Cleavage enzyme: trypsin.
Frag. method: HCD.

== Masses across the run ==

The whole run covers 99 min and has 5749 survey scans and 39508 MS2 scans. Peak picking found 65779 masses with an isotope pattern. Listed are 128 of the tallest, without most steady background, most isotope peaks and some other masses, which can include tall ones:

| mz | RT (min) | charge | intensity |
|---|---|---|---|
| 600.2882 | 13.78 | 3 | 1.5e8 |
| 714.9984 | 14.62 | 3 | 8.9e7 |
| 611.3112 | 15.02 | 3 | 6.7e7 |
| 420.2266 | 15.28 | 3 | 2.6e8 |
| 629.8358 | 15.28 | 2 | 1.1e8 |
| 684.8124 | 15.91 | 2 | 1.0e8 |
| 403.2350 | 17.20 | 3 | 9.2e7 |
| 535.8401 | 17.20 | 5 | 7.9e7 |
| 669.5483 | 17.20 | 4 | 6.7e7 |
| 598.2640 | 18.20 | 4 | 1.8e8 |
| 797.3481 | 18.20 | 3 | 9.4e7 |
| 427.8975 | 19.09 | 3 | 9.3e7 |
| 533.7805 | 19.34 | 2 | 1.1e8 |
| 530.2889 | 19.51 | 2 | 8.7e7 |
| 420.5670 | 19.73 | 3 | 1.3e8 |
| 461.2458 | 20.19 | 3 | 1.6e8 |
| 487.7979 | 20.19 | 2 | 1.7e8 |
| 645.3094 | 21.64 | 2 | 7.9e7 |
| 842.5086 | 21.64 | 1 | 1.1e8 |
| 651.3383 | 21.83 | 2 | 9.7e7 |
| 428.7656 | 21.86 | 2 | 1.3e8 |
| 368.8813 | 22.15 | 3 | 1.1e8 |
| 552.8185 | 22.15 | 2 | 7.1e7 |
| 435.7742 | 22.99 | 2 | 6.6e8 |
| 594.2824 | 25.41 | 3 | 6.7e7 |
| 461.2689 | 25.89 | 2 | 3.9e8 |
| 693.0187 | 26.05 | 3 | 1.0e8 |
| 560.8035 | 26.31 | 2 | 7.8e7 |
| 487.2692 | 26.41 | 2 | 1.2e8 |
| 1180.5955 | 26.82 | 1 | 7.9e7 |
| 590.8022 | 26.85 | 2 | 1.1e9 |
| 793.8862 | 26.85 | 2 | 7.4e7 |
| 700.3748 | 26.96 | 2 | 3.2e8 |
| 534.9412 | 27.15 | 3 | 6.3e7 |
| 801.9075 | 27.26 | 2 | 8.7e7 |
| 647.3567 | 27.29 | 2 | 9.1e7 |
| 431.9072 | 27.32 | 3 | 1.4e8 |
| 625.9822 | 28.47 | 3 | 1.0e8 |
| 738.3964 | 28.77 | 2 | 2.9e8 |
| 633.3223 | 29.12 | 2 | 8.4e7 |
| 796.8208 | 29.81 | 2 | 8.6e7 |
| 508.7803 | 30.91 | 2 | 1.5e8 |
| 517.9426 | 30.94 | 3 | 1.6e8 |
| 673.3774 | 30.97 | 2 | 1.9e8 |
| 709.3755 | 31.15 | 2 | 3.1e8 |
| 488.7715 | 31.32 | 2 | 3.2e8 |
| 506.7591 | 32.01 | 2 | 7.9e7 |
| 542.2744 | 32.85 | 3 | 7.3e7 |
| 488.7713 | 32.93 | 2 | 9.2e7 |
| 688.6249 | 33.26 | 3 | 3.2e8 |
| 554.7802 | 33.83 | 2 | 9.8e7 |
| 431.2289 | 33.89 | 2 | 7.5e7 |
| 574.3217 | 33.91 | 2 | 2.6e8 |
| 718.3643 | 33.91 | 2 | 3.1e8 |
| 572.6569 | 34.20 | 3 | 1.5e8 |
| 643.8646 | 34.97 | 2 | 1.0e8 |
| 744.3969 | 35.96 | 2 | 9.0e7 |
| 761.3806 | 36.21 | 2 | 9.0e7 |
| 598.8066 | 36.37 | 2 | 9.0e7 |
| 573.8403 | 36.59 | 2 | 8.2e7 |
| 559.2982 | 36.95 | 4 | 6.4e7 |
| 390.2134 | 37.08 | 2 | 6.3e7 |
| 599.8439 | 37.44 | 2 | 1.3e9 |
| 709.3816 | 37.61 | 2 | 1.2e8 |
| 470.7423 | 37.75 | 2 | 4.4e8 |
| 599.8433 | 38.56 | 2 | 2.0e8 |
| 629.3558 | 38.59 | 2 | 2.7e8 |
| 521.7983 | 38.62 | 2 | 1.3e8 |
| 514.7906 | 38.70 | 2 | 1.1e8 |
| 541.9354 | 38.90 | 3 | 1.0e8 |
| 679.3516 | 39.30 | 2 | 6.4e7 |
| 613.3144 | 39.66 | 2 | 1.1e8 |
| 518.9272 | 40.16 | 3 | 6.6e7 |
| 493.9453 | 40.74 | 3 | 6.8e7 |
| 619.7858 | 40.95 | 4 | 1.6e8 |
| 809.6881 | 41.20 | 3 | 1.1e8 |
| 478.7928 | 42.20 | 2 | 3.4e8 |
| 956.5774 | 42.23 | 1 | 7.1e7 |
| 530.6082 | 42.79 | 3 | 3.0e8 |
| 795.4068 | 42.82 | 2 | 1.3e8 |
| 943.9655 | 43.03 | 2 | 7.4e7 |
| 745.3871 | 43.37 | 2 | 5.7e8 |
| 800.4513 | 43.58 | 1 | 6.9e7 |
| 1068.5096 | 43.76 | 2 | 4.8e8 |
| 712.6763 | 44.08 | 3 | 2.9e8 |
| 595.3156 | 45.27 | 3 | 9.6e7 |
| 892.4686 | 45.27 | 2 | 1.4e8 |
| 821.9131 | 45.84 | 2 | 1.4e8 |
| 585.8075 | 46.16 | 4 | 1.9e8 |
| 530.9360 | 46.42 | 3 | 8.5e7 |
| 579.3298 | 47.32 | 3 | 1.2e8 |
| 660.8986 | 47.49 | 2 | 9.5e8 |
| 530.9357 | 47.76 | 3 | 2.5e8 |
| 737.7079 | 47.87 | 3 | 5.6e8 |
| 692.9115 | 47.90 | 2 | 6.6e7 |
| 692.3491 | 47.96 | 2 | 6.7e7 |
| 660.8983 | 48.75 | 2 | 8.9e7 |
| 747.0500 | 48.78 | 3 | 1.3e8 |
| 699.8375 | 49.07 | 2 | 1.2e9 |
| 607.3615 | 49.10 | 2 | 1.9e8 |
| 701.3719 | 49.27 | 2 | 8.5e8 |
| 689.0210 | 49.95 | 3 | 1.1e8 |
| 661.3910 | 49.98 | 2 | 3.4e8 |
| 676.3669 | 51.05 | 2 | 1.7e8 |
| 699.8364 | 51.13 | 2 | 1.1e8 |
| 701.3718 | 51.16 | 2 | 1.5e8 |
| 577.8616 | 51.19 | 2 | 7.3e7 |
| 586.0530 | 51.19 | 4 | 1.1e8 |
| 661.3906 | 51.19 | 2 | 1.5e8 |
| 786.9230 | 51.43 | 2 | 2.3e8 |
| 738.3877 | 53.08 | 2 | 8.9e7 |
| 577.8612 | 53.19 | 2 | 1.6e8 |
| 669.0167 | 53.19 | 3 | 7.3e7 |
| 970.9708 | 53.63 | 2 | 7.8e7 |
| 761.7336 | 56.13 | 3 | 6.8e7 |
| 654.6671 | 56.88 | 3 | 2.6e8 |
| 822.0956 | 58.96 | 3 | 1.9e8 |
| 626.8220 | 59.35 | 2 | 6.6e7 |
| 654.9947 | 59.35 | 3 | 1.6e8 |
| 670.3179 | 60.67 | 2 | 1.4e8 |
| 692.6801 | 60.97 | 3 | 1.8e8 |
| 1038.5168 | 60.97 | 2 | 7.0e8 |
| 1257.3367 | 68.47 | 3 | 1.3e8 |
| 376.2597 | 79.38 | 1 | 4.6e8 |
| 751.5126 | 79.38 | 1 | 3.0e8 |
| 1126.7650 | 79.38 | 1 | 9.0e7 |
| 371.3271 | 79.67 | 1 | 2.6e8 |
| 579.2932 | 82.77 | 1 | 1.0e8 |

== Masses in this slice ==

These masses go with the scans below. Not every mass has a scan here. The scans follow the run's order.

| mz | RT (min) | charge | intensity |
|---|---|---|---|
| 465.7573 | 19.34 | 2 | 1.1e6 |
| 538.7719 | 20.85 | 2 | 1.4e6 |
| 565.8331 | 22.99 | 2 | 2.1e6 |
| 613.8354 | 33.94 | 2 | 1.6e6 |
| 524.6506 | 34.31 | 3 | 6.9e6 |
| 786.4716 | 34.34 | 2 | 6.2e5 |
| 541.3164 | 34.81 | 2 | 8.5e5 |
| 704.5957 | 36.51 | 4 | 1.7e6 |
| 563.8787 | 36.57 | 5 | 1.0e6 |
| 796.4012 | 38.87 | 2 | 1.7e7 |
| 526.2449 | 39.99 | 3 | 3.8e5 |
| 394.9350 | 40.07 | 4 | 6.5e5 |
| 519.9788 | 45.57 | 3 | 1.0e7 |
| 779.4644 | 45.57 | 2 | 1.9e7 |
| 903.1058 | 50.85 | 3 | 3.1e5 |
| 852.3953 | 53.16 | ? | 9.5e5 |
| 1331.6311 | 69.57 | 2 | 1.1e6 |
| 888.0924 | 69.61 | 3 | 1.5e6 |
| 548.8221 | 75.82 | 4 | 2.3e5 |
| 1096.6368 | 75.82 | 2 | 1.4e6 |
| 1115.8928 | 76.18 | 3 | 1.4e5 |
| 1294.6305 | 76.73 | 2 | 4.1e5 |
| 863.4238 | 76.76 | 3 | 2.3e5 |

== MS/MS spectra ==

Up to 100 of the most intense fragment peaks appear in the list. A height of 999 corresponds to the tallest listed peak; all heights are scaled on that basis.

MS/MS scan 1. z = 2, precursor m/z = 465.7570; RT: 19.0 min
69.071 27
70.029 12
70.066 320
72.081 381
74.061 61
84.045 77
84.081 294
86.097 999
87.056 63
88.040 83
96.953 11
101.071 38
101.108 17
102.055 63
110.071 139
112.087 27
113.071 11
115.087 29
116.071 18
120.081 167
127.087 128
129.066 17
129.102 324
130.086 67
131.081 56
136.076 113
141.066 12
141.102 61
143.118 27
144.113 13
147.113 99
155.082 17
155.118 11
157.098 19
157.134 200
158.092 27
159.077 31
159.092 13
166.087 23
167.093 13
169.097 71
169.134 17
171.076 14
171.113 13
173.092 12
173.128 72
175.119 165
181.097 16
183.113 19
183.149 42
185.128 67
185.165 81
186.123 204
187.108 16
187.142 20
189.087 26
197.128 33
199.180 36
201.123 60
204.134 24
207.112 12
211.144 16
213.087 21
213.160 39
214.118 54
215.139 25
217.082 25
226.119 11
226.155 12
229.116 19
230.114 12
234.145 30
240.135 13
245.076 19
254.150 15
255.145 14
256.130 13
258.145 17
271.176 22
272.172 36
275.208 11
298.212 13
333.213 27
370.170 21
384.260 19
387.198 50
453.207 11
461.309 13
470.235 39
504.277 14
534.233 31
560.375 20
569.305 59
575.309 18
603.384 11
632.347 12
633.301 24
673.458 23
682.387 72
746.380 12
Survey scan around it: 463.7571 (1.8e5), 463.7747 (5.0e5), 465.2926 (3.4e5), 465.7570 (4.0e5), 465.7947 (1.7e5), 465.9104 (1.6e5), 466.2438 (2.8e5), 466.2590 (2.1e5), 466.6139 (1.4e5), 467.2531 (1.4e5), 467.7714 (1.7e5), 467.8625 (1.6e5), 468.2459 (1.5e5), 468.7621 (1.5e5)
Suggested sequence: AIIVM(+15.99)PDR
Certainty: very likely, 95%
Assignments: y_1 at 175.119 | y_3 at 387.198 | y_4 at 534.233 | y_5 at 633.301 | y_6 at 746.380 | b_2 at 185.128 | b_3 at 298.212 | y_1-NH3 at 158.092 | y_3-NH3 at 370.170 | y_4-CH4SO at 470.235 | y_5-CH4SO at 569.305 | y_6-CH4SO at 682.387 | a_2 at 157.134 | Imm-P at 70.066 | Imm-V at 72.081 | Imm-L/I at 86.097 | Imm-D at 88.040 | Imm-R-NH3 at 112.087

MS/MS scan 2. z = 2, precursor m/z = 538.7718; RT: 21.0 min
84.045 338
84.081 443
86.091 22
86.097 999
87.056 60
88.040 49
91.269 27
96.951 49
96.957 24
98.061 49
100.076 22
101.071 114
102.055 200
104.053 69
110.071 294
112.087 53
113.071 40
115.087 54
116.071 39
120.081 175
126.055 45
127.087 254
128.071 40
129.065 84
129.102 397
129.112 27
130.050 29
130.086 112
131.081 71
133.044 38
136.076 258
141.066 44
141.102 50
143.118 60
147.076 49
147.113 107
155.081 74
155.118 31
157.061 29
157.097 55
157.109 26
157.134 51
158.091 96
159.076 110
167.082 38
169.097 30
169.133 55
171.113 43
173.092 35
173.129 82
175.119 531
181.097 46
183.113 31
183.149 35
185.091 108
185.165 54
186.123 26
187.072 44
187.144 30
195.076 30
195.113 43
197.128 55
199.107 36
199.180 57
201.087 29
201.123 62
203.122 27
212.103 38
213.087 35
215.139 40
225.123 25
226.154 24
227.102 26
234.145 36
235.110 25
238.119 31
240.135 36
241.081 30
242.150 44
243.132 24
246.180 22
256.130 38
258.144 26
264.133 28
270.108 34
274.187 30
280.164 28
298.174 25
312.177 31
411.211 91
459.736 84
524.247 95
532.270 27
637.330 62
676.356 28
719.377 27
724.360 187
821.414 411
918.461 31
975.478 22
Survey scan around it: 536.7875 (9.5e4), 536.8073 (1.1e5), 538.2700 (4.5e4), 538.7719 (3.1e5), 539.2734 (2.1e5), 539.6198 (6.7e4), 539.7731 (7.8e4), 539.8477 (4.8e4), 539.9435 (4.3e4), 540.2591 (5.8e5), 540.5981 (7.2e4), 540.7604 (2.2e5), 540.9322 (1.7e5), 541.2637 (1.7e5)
Suggested sequence: TGPPSIYADR
Certainty: near certain, 99%
Assignments: y_1 at 175.119 | y_4 at 524.247 | y_5 at 637.330 | y_6 at 724.360 | y_7 at 821.414 | y_7++ at 411.211 | y_8 at 918.461 | y_8++ at 459.736 | y_9 at 975.478 | b_2 at 159.076 | b_3 at 256.130 | y_1-H2O at 157.109 | y_1-NH3 at 158.091 | b_2-H2O at 141.066 | b_3-H2O at 238.119 | a_2 at 131.081 | internal PSI-H2O at 280.164 | internal PSI at 298.174 | Imm-L/I at 86.097 | Imm-D at 88.040 | Imm-R-NH3 at 112.087 | Imm-R at 129.112 | Imm-Y at 136.076

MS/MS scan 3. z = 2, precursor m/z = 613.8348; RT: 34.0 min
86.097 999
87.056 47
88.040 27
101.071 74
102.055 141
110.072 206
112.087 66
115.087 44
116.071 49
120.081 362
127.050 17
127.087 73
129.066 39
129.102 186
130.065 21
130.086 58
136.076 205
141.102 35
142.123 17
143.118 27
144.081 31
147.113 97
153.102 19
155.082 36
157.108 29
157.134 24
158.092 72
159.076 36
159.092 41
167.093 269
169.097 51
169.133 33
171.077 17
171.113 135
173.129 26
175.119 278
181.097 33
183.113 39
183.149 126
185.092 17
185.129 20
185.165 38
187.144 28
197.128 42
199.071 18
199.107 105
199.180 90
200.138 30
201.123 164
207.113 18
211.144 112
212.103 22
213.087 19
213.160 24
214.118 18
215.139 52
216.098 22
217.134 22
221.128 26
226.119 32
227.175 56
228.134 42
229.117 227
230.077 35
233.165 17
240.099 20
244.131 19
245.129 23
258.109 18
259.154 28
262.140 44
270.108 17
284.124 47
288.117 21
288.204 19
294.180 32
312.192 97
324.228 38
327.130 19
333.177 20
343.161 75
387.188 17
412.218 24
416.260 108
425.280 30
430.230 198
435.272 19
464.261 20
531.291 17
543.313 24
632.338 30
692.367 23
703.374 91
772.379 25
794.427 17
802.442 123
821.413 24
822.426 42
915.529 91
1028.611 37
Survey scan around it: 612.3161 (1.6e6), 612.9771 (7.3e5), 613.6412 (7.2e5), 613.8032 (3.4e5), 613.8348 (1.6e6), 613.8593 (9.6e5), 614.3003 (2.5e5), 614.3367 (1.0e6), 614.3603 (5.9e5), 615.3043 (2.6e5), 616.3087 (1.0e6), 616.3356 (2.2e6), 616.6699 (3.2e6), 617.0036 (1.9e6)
Suggested sequence: VEIINDLPADK
Certainty: near certain, 99%
Assignments: y_1 at 147.113 | y_2 at 262.140 | y_3 at 333.177 | y_4 at 430.230 | y_5 at 543.313 | y_7 at 772.379 | b_2 at 229.117 | y_1-H2O at 129.102 | y_1-NH3 at 130.086 | y_2-H2O at 244.131 | y_4-H2O at 412.218 | a_2 at 201.123 | internal PAD at 284.124 | internal IND at 343.161 | Imm-L/I at 86.097 | Imm-N at 87.056 | Imm-D at 88.040 | Imm-E at 102.055

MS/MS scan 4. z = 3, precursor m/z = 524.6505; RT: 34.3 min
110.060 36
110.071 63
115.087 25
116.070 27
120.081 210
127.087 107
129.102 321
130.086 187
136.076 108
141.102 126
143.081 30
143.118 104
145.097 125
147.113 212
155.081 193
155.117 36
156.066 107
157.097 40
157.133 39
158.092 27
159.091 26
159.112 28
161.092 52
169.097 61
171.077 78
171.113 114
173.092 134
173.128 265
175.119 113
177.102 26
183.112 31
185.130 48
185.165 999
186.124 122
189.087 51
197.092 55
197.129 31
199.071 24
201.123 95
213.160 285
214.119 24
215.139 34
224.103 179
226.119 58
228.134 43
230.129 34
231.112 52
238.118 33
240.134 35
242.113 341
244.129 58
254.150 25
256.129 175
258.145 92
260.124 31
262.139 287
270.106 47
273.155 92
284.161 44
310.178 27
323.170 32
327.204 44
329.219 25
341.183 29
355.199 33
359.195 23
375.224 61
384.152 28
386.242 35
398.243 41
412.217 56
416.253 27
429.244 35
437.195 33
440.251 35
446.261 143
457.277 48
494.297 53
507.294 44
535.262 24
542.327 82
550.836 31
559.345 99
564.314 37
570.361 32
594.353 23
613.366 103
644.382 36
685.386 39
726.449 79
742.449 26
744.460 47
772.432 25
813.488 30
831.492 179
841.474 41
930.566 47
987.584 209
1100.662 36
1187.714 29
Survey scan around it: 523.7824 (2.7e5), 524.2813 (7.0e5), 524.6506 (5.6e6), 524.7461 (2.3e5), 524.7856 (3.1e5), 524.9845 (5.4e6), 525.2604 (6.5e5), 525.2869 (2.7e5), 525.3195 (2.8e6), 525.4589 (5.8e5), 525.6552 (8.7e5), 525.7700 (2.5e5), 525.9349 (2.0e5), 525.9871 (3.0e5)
Suggested sequence: IVATSLGVSK(+57.02)IAIDK
Certainty: very likely, 90%
Assignments: y_1 at 147.113 | y_2 at 262.139 | y_3 at 375.224 | y_4 at 446.261 | y_5 at 559.345 | y_6 at 744.460 | y_7 at 831.492 | y_7++ at 416.253 | y_8 at 930.566 | y_9 at 987.584 | y_9++ at 494.297 | y_10 at 1100.662 | y_10++ at 550.836 | y_11++ at 594.353 | b_2 at 213.160 | y_1-H2O at 129.102 | y_1-NH3 at 130.086 | y_2-H2O at 244.129 | y_6-H2O at 726.449 | y_7-H2O at 813.488 | a_2 at 185.165 | internal SLG-H2O at 240.134 | internal ATS-H2O at 242.113 | internal SLG at 258.145 | internal ATS at 260.124 | internal VATS at 359.195 | internal SK(+57.02)I at 386.242 | internal GVSK(+57.02) at 429.244 | internal SK(+57.02)IA at 457.277

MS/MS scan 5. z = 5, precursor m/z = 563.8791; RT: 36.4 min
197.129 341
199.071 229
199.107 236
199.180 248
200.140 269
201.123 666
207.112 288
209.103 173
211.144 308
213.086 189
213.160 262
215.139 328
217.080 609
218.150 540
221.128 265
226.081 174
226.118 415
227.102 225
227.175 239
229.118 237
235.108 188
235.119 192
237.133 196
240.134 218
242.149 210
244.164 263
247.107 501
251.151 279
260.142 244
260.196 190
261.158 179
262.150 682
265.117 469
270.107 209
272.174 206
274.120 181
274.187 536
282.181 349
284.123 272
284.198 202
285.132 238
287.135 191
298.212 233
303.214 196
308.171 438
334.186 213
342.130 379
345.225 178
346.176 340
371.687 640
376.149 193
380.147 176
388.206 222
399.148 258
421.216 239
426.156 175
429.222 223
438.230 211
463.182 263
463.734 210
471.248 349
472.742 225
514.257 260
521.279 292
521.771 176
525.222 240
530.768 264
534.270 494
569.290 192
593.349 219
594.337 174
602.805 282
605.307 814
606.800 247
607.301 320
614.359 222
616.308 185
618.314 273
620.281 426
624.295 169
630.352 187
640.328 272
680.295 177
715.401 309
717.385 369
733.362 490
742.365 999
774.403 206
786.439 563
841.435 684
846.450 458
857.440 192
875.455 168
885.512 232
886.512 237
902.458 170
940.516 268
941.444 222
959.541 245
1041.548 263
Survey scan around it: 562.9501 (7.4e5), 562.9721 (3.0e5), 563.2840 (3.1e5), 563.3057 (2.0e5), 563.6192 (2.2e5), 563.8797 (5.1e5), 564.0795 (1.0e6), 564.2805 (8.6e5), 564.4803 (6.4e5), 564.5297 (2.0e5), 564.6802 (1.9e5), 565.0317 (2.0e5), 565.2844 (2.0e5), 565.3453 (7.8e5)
Suggested sequence: GQPVHHFVGTSTFSEYTVVHAGC(+57.02)VAK
Certainty: very likely, 90%
Assignments: y_2 at 218.150 | y_5 at 534.270 | y_6 at 605.307 | y_7 at 742.365 | y_7++ at 371.687 | y_8 at 841.435 | y_8++ at 421.216 | y_10 at 1041.548 | y_10++ at 521.279 | y_11++ at 602.805 | b_8 at 902.458 | b_10++ at 530.768 | y_2-H2O at 200.140 | y_2-NH3 at 201.123 | internal VHA at 308.171 | internal PVH at 334.186 | internal SEY at 380.147 | internal HAGC(+57.02) at 426.156 | internal PVHH at 471.248 | internal PVHHF at 618.314 | internal PVHHFV at 717.385

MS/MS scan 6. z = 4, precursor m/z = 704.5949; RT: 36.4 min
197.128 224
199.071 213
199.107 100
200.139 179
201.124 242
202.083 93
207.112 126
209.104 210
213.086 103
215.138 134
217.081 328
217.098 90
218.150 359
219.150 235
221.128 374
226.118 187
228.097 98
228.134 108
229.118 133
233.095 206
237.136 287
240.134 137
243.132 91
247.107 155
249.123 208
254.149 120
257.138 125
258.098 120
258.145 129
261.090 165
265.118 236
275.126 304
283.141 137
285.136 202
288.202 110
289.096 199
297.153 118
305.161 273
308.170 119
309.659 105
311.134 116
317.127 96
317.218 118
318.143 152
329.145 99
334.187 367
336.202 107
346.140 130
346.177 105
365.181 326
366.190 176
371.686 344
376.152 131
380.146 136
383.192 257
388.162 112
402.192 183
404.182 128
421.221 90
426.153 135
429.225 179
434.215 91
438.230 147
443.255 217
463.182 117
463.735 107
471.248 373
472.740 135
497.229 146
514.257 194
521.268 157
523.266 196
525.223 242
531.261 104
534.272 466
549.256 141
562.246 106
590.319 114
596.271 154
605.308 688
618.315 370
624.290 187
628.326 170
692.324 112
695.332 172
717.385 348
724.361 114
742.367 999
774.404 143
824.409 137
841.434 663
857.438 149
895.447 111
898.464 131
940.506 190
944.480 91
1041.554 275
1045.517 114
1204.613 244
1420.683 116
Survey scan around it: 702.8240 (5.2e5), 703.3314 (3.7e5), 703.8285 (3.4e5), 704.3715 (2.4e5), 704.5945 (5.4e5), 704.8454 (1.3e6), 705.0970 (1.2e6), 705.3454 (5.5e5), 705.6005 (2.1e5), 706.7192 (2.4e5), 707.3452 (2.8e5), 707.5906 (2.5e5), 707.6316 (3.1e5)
The same neutral mass as scan 5, at another charge and at about the same time. Shared peaks include that scan's y_2, y_5, y_6, y_7, y_7++, y_8, y_8++ and y_10.
Suggested sequence: GQPVHHFVGTSTFSEYTVVHAGC(+57.02)VAK
Certainty: near certain, 99%
Assignments: y_2 at 218.150 | y_3 at 317.218 | y_5 at 534.272 | y_6 at 605.308 | y_7 at 742.367 | y_7++ at 371.686 | y_8 at 841.434 | y_8++ at 421.221 | y_9 at 940.506 | y_10 at 1041.554 | y_11 at 1204.613 | y_13 at 1420.683 | b_3 at 283.141 | b_11+++ at 383.192 | y_2-H2O at 200.139 | y_2-NH3 at 201.124 | y_8-NH3 at 824.409 | b_4-NH3 at 365.181 | b_9-H2O++ at 471.248 | internal VGT-H2O at 240.134 | internal VGT at 258.145 | internal AGC(+57.02) at 289.096 | internal VHA at 308.170 | internal GC(+57.02)V at 317.127 | internal PVH at 334.187 | internal VVH at 336.202 | internal SEY at 380.146 | internal AGC(+57.02)V at 388.162 | internal HAGC(+57.02) at 426.153 | internal PVHHF at 618.315 | internal PVHHFV at 717.385

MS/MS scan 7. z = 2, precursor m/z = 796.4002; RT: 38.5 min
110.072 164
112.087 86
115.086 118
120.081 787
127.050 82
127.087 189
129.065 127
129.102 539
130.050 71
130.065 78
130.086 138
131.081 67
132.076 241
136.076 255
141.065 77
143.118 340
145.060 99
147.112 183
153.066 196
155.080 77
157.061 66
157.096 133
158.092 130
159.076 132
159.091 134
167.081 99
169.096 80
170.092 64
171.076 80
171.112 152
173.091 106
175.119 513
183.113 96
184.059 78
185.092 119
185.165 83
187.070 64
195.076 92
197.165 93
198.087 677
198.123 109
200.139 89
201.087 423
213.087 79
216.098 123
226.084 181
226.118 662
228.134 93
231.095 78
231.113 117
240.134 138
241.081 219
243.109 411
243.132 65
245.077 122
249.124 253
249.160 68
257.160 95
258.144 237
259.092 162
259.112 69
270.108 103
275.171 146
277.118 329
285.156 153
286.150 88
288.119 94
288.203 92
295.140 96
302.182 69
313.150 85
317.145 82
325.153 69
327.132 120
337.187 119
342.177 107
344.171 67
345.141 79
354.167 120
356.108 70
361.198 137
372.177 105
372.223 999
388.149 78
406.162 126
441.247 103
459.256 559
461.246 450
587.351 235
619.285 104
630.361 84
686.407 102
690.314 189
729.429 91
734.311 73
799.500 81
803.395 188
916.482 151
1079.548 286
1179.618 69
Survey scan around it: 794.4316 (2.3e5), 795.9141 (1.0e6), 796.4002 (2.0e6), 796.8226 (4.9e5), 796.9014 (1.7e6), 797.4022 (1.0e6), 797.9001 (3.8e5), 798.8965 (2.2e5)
Suggested sequence: GSAEFEELVK(+43.01)SPQK
Certainty: likely, 75%
Assignments: y_1 at 147.112 | y_2 at 275.171 | y_3 at 372.223 | y_4 at 459.256 | y_5 at 630.361 | y_6 at 729.429 | b_2 at 145.060 | b_3 at 216.098 | b_4 at 345.141 | y_1-H2O at 129.102 | y_1-NH3 at 130.086 | y_2-H2O at 257.160 | y_2-NH3 at 258.144 | y_4-H2O at 441.247 | b_2-H2O at 127.050 | b_3-H2O at 198.087 | b_4-H2O at 327.132 | a_4 at 317.145 | internal SAE-H2O at 270.108 | internal SAE at 288.119 | internal SPQ-H2O at 295.140 | internal SPQ at 313.150 | internal EEL-H2O at 354.167 | internal EEL at 372.177 | internal EFE-H2O at 388.149 | internal EFE at 406.162 | Imm-F at 120.081

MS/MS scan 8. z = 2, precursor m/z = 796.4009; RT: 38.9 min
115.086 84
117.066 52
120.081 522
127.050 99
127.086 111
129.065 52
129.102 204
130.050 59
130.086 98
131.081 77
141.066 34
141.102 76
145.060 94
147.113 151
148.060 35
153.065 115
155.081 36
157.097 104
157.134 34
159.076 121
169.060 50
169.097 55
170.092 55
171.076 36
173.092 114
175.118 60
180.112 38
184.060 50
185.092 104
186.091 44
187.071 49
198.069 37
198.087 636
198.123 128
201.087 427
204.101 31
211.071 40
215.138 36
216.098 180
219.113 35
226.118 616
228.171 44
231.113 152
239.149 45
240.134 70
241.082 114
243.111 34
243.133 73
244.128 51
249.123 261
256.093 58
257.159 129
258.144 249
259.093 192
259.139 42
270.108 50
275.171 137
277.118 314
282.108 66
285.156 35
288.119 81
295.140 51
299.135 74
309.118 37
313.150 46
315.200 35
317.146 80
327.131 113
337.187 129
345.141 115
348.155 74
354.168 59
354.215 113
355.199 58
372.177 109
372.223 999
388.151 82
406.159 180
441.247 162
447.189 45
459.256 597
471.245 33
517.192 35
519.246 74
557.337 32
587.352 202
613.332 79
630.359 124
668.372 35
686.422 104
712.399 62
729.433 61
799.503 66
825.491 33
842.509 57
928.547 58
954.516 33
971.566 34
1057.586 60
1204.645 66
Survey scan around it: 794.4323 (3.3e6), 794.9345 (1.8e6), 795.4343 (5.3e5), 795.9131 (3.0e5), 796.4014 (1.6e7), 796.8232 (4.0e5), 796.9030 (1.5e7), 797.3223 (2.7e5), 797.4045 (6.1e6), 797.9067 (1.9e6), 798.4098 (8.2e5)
Suggested sequence: no reliable match

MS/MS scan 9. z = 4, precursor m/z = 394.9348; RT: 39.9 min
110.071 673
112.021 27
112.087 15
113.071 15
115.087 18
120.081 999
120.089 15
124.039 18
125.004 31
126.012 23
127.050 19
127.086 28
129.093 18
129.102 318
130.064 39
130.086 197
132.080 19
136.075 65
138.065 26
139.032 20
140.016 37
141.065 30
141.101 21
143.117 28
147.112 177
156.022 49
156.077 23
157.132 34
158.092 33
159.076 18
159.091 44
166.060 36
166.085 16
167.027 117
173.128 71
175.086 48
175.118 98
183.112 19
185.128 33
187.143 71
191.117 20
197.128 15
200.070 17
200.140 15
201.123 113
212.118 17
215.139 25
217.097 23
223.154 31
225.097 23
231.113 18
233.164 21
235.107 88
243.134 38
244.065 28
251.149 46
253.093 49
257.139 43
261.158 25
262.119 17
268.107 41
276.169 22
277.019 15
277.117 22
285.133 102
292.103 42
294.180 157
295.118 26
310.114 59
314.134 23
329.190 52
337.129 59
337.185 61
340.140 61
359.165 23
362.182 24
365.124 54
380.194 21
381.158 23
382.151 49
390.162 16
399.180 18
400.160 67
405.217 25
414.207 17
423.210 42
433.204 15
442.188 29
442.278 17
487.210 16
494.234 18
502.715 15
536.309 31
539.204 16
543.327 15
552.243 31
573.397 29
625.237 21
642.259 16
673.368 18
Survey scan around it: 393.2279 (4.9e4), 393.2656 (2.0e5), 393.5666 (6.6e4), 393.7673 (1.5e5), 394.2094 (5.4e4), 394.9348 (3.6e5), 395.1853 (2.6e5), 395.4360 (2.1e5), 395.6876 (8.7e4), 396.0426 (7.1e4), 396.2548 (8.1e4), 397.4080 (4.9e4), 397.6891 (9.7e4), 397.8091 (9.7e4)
Suggested sequence: DFHFNAGDHLEFK
Certainty: near certain, 99%
Assignments: y_1 at 147.112 | y_2 at 294.180 | y_3++ at 212.118 | y_4 at 536.309 | y_5 at 673.368 | y_5++ at 337.185 | y_7++ at 423.210 | b_3 at 400.160 | y_1-H2O at 129.102 | y_1-NH3 at 130.086 | y_2-H2O at 276.169 | y_3-H2O at 405.217 | y_7-H2O++ at 414.207 | b_3-H2O at 382.151 | a_2 at 235.107 | internal LE-CO at 215.139 | internal HL-CO at 223.154 | internal DH-CO at 225.097 | internal LE at 243.134 | internal HL at 251.149 | internal DH at 253.093 | internal FH-CO at 257.139 | internal FN at 262.119 | internal EF at 277.117 | internal FH at 285.133 | internal GDH at 310.114 | internal HLE-H2O at 362.182 | internal HLE at 380.194 | internal HFN at 399.180 | Imm-H at 110.071 | Imm-F at 120.081

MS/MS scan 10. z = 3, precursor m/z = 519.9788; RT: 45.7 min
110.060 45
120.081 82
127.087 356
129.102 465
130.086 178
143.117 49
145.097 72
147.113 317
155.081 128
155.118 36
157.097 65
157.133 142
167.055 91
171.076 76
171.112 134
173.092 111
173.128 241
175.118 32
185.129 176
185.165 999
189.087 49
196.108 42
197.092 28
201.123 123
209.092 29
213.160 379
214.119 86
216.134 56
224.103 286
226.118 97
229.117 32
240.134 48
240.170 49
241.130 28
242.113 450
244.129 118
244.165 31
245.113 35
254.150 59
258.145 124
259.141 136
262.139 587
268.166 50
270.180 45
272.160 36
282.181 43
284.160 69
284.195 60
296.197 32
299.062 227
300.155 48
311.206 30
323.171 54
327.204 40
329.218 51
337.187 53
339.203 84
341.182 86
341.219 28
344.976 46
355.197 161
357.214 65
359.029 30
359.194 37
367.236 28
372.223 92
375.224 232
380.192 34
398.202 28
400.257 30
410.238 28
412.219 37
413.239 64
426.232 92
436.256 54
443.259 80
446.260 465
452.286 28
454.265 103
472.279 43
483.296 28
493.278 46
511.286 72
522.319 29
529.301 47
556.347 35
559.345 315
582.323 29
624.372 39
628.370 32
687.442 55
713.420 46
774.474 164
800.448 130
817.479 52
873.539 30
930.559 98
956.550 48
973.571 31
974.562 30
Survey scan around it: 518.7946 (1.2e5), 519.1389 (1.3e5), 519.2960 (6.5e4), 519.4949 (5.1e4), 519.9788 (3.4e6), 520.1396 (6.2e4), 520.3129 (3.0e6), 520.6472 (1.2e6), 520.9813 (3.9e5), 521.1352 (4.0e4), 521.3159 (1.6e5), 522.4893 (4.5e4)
Against scan 4, the neutral mass is about 14.02 Da lighter. Shared peaks include that scan's b_2, y_1, y_2, y_3, y_4 and y_5. Moved by the same mass: scan 4's y_7 to 817.479, y_9 to 973.571.
Suggested sequence: IVATSLGVSK(+43.01)IAIDK
Certainty: very likely, 85%
Assignments: y_1 at 147.113 | y_2 at 262.139 | y_3 at 375.224 | y_4 at 446.260 | y_5 at 559.345 | y_7 at 817.479 | y_9 at 973.571 | b_2 at 213.160 | b_3 at 284.195 | b_5 at 472.279 | y_1-H2O at 129.102 | y_1-NH3 at 130.086 | y_2-H2O at 244.129 | y_2-NH3 at 245.113 | y_3-H2O at 357.214 | y_6-NH3 at 713.420 | y_7-NH3 at 800.448 | b_4-H2O at 367.236 | b_5-H2O at 454.265 | b_7-H2O at 624.372 | a_2 at 185.165 | internal SLG-H2O at 240.134 | internal VAT-H2O at 254.150 | internal SLG at 258.145 | internal LGV at 270.180 | internal VAT at 272.160 | internal AID at 300.155 | internal VATS at 359.194 | internal SK(+43.01)I at 372.223 | internal IAID at 413.239 | internal SK(+43.01)IA at 443.259

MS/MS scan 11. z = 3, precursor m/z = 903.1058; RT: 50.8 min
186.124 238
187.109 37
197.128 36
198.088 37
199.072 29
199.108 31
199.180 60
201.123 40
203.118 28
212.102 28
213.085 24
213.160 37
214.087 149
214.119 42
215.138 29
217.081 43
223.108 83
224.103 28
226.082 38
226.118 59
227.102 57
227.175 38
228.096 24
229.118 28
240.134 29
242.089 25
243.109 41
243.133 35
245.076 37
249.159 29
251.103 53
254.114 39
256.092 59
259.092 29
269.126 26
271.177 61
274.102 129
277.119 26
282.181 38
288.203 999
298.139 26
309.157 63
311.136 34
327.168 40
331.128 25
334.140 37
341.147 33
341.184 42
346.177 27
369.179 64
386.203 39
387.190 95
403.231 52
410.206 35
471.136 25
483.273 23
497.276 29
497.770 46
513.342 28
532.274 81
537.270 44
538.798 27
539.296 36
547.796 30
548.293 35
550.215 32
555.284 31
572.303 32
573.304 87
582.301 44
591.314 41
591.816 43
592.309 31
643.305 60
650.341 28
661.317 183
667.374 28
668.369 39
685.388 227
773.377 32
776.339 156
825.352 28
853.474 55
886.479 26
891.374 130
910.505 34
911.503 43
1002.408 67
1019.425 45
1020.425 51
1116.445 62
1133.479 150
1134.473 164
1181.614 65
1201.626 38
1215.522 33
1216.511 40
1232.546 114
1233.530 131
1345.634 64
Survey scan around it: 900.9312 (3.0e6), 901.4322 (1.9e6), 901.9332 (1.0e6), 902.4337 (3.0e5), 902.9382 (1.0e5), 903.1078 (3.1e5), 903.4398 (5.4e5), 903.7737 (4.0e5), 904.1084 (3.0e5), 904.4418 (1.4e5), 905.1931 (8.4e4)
Suggested sequence: GDTIK(+57.02)IPAGTTSYLVNQDDEEDLR
Certainty: long shot, 35%
Other contenders: GDTIK(+57.02)LPAGTTSYLVNQDDEEDLR [long shot, 35%]
The I/L forms fit the peaks equally well.
Assignments (best match): y_2 at 288.203 | y_3 at 403.231 | y_4 at 532.274 | y_5 at 661.317 | y_6 at 776.339 | y_7 at 891.374 | y_8 at 1019.425 | y_9 at 1133.479 | y_10 at 1232.546 | y_11 at 1345.634 | b_3 at 274.102 | b_4 at 387.190 | b_5 at 572.303 | b_6 at 685.388 | b_8 at 853.474 | b_9 at 910.505 | y_2-NH3 at 271.177 | y_3-NH3 at 386.203 | y_5-H2O at 643.305 | y_8-NH3 at 1002.408 | y_9-NH3 at 1116.445 | y_10-NH3 at 1215.522 | b_3-H2O at 256.092 | b_4-H2O at 369.179 | b_5-NH3 at 555.284 | b_6-H2O at 667.374 | b_6-NH3 at 668.369 | b_10-H2O++ at 497.276 | b_10-NH3++ at 497.770 | b_11-H2O++ at 547.796 | b_11-NH3++ at 548.293 | b_12-H2O at 1181.614 | b_12-H2O++ at 591.314 | internal VN-CO at 186.124 | internal TI-H2O at 197.128 | internal DT-H2O at 199.072 | internal DL-CO at 201.123 | internal LV at 213.160 | internal VN at 214.119 | internal TI at 215.138 | internal DT at 217.081 | internal SY-CO at 223.108 | internal PAG at 226.118 | internal DL at 229.118 | internal NQ at 243.109 | internal DE at 245.076 | internal SY at 251.103 | internal EE at 259.092 | internal IPA at 282.181 | internal PAGT at 327.168 | internal TIK(+57.02)I at 513.342 | b_12-H2O++ isotope at 591.816 | y_8 isotope at 1020.425 | y_9 isotope at 1134.473

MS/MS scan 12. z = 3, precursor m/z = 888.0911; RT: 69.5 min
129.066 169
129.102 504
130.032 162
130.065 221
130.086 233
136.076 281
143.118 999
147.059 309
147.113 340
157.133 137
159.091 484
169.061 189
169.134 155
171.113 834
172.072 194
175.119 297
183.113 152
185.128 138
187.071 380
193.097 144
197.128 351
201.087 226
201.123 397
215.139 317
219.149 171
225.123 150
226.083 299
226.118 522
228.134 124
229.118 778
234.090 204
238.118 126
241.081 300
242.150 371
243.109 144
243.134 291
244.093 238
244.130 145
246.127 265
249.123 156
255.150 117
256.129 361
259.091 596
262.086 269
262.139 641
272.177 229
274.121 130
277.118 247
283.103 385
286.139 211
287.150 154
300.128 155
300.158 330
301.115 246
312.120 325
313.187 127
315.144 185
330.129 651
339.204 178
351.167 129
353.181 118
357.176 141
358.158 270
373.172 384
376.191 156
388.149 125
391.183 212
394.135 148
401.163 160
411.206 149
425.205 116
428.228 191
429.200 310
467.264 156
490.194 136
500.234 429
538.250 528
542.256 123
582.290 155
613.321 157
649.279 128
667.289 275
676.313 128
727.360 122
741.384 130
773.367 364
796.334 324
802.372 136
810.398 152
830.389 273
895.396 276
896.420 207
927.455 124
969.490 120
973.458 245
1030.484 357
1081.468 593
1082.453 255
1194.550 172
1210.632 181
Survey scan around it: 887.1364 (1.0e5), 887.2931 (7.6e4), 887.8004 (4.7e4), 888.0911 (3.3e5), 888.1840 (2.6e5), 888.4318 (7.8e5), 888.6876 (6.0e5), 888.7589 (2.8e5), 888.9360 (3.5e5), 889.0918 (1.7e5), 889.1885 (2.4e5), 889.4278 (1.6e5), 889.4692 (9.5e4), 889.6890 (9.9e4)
Suggested sequence: AVEEAIQWLEGNQLGEVEEFEDK
Certainty: near certain, 99%
Assignments: y_1 at 147.113 | y_2 at 262.139 | y_3 at 391.183 | y_4 at 538.250 | y_5 at 667.289 | y_6 at 796.334 | y_7 at 895.396 | y_9 at 1081.468 | y_10 at 1194.550 | b_2 at 171.113 | b_3 at 300.158 | b_4 at 429.200 | b_5 at 500.234 | b_6 at 613.321 | b_7 at 741.384 | b_8 at 927.455 | y_1-H2O at 129.102 | y_1-NH3 at 130.086 | y_2-H2O at 244.130 | y_3-H2O at 373.172 | y_5-H2O at 649.279 | a_2 at 143.118 | internal EGN-H2O at 283.103 | internal GEV at 286.139 | internal GNQ at 300.128 | internal EGN at 301.115 | internal EEA-H2O at 312.120 | internal AIQ at 313.187 | internal EEA at 330.129 | internal VEE at 358.158 | internal IQW at 428.228 | Imm-W at 159.091

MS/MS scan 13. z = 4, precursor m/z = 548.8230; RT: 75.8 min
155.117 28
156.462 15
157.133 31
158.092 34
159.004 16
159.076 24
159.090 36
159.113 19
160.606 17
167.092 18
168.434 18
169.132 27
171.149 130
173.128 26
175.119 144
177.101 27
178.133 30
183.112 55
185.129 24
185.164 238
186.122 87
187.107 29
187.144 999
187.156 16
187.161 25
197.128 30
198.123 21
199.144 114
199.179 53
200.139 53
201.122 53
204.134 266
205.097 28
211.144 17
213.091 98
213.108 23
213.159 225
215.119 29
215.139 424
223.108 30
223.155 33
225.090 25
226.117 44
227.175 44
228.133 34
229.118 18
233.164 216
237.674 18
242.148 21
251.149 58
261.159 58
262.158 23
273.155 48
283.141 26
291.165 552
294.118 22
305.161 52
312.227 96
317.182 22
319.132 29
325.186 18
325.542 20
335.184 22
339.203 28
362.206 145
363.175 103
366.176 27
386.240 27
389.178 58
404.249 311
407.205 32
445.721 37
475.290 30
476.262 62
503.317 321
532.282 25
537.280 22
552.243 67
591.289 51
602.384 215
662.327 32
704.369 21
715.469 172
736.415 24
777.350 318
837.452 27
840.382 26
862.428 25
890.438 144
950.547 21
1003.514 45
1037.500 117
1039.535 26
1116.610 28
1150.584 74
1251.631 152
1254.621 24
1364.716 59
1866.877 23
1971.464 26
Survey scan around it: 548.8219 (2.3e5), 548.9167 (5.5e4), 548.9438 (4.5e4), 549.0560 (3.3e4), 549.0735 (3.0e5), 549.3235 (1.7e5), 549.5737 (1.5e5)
Suggested sequence: TIFLPQHIDADLILVVLSGK
Certainty: near certain, 99%
Assignments: y_2 at 204.134 | y_3 at 291.165 | y_4 at 404.249 | y_5 at 503.317 | y_6 at 602.384 | y_7 at 715.469 | b_2 at 215.139 | b_3 at 362.206 | b_4 at 475.290 | b_7 at 837.452 | b_8 at 950.547 | b_11 at 1251.631 | b_12 at 1364.716 | y_2-H2O at 186.122 | y_2-NH3 at 187.107 | y_3-H2O at 273.155 | y_4-H2O at 386.240 | b_2-H2O at 197.128 | a_2 at 187.144 | internal VV-CO at 171.149 | internal LS-CO at 173.128 | internal LS-H2O at 183.112 | internal LV-CO at 185.164 | internal PQ-CO at 198.123 | internal VV at 199.144 | internal LI-CO at 199.179 | internal LS at 201.122 | internal LP at 211.144 | internal LV at 213.159 | internal HI-CO at 223.155 | internal PQ at 226.117 | internal LI at 227.175 | internal ID at 229.118 | internal IF-CO at 233.164 | internal HI at 251.149 | internal IF at 261.159 | internal LVV at 312.227 | internal LPQ at 339.203 | internal PQH at 363.175 | internal HID at 366.176 | internal LPQH at 476.262 | internal PQHID at 591.289 | internal PQHIDA at 662.327

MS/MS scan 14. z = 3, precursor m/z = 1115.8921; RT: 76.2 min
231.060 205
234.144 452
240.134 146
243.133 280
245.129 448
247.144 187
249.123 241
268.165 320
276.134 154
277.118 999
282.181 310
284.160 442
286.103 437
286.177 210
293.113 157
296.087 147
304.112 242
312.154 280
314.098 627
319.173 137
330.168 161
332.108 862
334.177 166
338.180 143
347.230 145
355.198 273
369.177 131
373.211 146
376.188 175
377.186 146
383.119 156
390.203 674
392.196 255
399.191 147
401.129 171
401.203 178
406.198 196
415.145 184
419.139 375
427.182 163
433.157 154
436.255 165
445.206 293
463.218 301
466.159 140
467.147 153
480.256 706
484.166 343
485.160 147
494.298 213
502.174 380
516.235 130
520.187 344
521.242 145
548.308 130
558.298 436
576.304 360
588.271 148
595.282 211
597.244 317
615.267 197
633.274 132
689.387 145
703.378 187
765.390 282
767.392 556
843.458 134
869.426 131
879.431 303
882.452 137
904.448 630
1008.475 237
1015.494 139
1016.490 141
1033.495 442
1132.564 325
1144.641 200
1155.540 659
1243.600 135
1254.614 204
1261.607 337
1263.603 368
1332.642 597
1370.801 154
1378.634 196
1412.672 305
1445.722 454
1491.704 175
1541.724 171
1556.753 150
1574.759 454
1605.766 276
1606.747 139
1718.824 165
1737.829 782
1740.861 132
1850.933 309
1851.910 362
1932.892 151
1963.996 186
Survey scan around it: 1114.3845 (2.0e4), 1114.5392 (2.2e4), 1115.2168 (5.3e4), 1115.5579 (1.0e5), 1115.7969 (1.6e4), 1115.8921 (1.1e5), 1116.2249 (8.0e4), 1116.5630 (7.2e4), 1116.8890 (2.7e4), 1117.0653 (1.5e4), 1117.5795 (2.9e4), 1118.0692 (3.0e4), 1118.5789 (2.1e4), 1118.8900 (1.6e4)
Suggested sequence: STDDTLATLSVFELLYELAEVEHGSEFLSK with an M+2 precursor
Certainty: near certain, 99%
Assignments: y_2 at 234.144 | y_3 at 347.230 | y_4 at 494.298 | y_7 at 767.392 | y_8 at 904.448 | y_9 at 1033.495 | y_10 at 1132.564 | y_11 at 1261.607 | y_12 at 1332.642 | y_13 at 1445.722 | y_14 at 1574.759 | y_15 at 1737.829 | y_15++ at 869.426 | y_16 at 1850.933 | y_17 at 1963.996 | b_3 at 304.112 | b_4 at 419.139 | b_5 at 520.187 | b_6 at 633.274 | y_9-H2O at 1015.494 | y_11-H2O at 1243.600 | y_14-H2O at 1556.753 | b_3-H2O at 286.103 | b_4-H2O at 401.129 | b_5-H2O at 502.174 | b_6-H2O at 615.267 | internal TLA-H2O at 268.165 | internal TLA at 286.177 | internal DTL-H2O at 312.154 | internal TDD-H2O at 314.098 | internal DTL at 330.168 | internal TDD at 332.108 | internal SVF at 334.177 | internal VFE at 376.188 | internal FEL at 390.203 | internal DTLA at 401.203 | internal LYE at 406.198 | internal TDDT at 433.157 | internal SVFE at 463.218 | y_9-H2O isotope at 1016.490

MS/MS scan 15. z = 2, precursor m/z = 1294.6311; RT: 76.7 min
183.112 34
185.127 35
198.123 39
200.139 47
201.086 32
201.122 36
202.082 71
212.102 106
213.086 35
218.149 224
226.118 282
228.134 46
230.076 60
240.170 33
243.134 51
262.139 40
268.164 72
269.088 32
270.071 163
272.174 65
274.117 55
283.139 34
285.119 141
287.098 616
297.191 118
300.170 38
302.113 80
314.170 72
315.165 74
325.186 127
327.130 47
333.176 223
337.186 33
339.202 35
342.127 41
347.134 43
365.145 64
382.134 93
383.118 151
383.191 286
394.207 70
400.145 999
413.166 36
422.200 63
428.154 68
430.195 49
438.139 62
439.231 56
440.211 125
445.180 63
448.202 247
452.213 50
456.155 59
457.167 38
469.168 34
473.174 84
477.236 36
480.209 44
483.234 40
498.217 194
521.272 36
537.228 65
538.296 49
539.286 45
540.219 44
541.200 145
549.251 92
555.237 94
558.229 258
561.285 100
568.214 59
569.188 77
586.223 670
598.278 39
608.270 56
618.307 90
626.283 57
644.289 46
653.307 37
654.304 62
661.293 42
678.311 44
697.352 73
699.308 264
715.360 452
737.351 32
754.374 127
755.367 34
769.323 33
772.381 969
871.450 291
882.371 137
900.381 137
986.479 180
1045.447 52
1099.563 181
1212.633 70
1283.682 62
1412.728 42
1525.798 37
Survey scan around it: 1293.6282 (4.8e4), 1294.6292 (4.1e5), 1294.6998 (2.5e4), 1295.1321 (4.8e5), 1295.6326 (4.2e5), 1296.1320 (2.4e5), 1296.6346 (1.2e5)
Suggested sequence: (+42.01)-AGNDWLNSYLEAILDVGPGLDDAK
Certainty: near certain, 99%
Assignments: y_2 at 218.149 | y_3 at 333.176 | y_4 at 448.202 | y_5 at 561.285 | y_6 at 618.307 | y_7 at 715.360 | y_8 at 772.381 | y_9 at 871.450 | y_10 at 986.479 | y_11 at 1099.563 | y_12 at 1212.633 | y_13 at 1283.682 | y_14 at 1412.728 | y_15 at 1525.798 | b_3 at 285.119 | b_4 at 400.145 | b_5 at 586.223 | b_6 at 699.308 | b_8 at 900.381 | y_2-H2O at 200.139 | y_2-NH3 at 201.122 | y_3-H2O at 315.165 | y_4-H2O at 430.195 | y_7-H2O at 697.352 | y_8-H2O at 754.374 | b_4-H2O at 382.134 | b_4-NH3 at 383.118 | b_5-H2O at 568.214 | b_8-H2O at 882.371 | a_5 at 558.229 | internal AI at 185.127 | internal EA at 201.086 | internal NS at 202.082 | internal GPG at 212.102 | internal LN at 228.134 | internal ND at 230.076 | internal LE at 243.134 | internal PGL at 268.164 | internal WL-CO at 272.174 | internal DW-CO at 274.117 | internal GND at 287.098 | internal WL at 300.170 | internal DW at 302.113 | internal LEA at 314.170 | internal GPGL at 325.186 | internal NSY-H2O at 347.134 | internal NSY at 365.145 | internal PGLD at 383.191 | internal GNDW at 473.174 | internal YLEA at 477.236 | internal PGLDD at 498.217

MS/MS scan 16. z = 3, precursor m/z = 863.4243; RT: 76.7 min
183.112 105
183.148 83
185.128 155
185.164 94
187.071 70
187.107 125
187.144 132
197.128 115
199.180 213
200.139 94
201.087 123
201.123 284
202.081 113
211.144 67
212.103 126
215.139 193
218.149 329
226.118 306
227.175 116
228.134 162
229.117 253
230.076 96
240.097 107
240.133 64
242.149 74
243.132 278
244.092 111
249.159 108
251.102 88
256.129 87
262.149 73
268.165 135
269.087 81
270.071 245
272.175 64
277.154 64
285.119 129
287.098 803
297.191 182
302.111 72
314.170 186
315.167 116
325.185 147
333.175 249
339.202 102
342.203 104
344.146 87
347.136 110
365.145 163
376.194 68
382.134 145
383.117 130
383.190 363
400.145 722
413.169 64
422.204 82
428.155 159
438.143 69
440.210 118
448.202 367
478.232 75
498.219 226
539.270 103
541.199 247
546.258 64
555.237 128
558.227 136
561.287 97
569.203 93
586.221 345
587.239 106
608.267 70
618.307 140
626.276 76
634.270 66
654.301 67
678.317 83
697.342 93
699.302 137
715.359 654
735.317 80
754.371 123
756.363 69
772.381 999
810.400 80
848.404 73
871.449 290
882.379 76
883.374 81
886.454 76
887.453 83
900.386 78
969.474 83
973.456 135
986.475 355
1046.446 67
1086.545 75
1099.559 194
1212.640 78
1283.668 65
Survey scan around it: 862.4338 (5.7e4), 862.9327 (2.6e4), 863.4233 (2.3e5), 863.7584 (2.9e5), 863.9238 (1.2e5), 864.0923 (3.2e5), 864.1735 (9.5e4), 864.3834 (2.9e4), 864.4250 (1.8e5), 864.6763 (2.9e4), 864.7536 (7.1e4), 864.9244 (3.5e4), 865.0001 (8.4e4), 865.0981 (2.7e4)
The same neutral mass as scan 15, at another charge and at about the same time. The peaks in common include that scan's y_6, y_7, y_8, y_9, y_10, y_11, y_12 and y_13.
Suggested sequence: (+42.01)-AGNDWLNSYLEAILDVGPGLDDAK
Certainty: near certain, 99%
Assignments: y_2 at 218.149 | y_3 at 333.175 | y_4 at 448.202 | y_5 at 561.287 | y_6 at 618.307 | y_7 at 715.359 | y_8 at 772.381 | y_9 at 871.449 | y_10 at 986.475 | y_11 at 1099.559 | y_12 at 1212.640 | y_13 at 1283.668 | b_3 at 285.119 | b_4 at 400.145 | b_5 at 586.221 | b_6 at 699.302 | b_8 at 900.386 | y_2-H2O at 200.139 | y_2-NH3 at 201.123 | y_3-H2O at 315.167 | y_8-H2O at 754.371 | y_20-NH3++ at 1086.545 | b_4-H2O at 382.134 | b_4-NH3 at 383.117 | b_5-NH3 at 569.203 | b_8-H2O at 882.379 | a_5 at 558.227 | internal AI at 185.128 | internal DA at 187.071 | internal IL-CO at 199.180 | internal EA at 201.087 | internal NS at 202.081 | internal GPG at 212.103 | internal LE-CO at 215.139 | internal IL at 227.175 | internal LN at 228.134 | internal LD at 229.117 | internal ND at 230.076 | internal LE at 243.132 | internal YL-CO at 249.159 | internal SY at 251.102 | internal PGL at 268.165 | internal YL at 277.154 | internal GND at 287.098 | internal DW at 302.111 | internal LEA at 314.170 | internal GPGL at 325.185 | internal ILD at 342.203 | internal LDD at 344.146 | internal NSY-H2O at 347.136 | internal NSY at 365.145 | internal PGLD at 383.190 | internal LNSY at 478.232 | internal PGLDD at 498.219

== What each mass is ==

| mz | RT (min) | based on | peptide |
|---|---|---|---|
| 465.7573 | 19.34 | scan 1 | AIIVM(+15.99)PDR |
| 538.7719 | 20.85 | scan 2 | TGPPSIYADR |
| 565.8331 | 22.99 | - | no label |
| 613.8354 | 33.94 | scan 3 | VEIINDLPADK |
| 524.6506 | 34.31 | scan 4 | IVATSLGVSK(+57.02)IAIDK |
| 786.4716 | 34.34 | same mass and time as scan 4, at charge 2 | IVATSLGVSK(+57.02)IAIDK |
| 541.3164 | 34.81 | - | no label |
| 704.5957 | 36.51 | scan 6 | GQPVHHFVGTSTFSEYTVVHAGC(+57.02)VAK |
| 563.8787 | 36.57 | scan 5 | GQPVHHFVGTSTFSEYTVVHAGC(+57.02)VAK |
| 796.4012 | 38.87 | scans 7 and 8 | GSAEFEELVK(+43.01)SPQK (uncertain) |
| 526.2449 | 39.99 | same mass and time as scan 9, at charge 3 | DFHFNAGDHLEFK |
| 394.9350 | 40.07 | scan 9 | DFHFNAGDHLEFK |
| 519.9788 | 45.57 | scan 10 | IVATSLGVSK(+43.01)IAIDK |
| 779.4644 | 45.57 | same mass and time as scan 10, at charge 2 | IVATSLGVSK(+43.01)IAIDK |
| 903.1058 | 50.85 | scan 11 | GDTIK(+57.02)IPAGTTSYLVNQDDEEDLR (only a guess) |
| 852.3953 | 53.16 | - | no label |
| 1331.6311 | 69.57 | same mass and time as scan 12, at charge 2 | AVEEAIQWLEGNQLGEVEEFEDK |
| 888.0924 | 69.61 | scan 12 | AVEEAIQWLEGNQLGEVEEFEDK |
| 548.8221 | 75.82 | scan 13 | TIFLPQHIDADLILVVLSGK |
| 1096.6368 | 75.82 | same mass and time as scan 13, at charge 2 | TIFLPQHIDADLILVVLSGK |
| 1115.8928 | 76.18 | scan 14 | STDDTLATLSVFELLYELAEVEHGSEFLSK with an M+2 precursor |
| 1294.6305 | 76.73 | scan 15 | (+42.01)-AGNDWLNSYLEAILDVGPGLDDAK |
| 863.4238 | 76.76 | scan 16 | (+42.01)-AGNDWLNSYLEAILDVGPGLDDAK |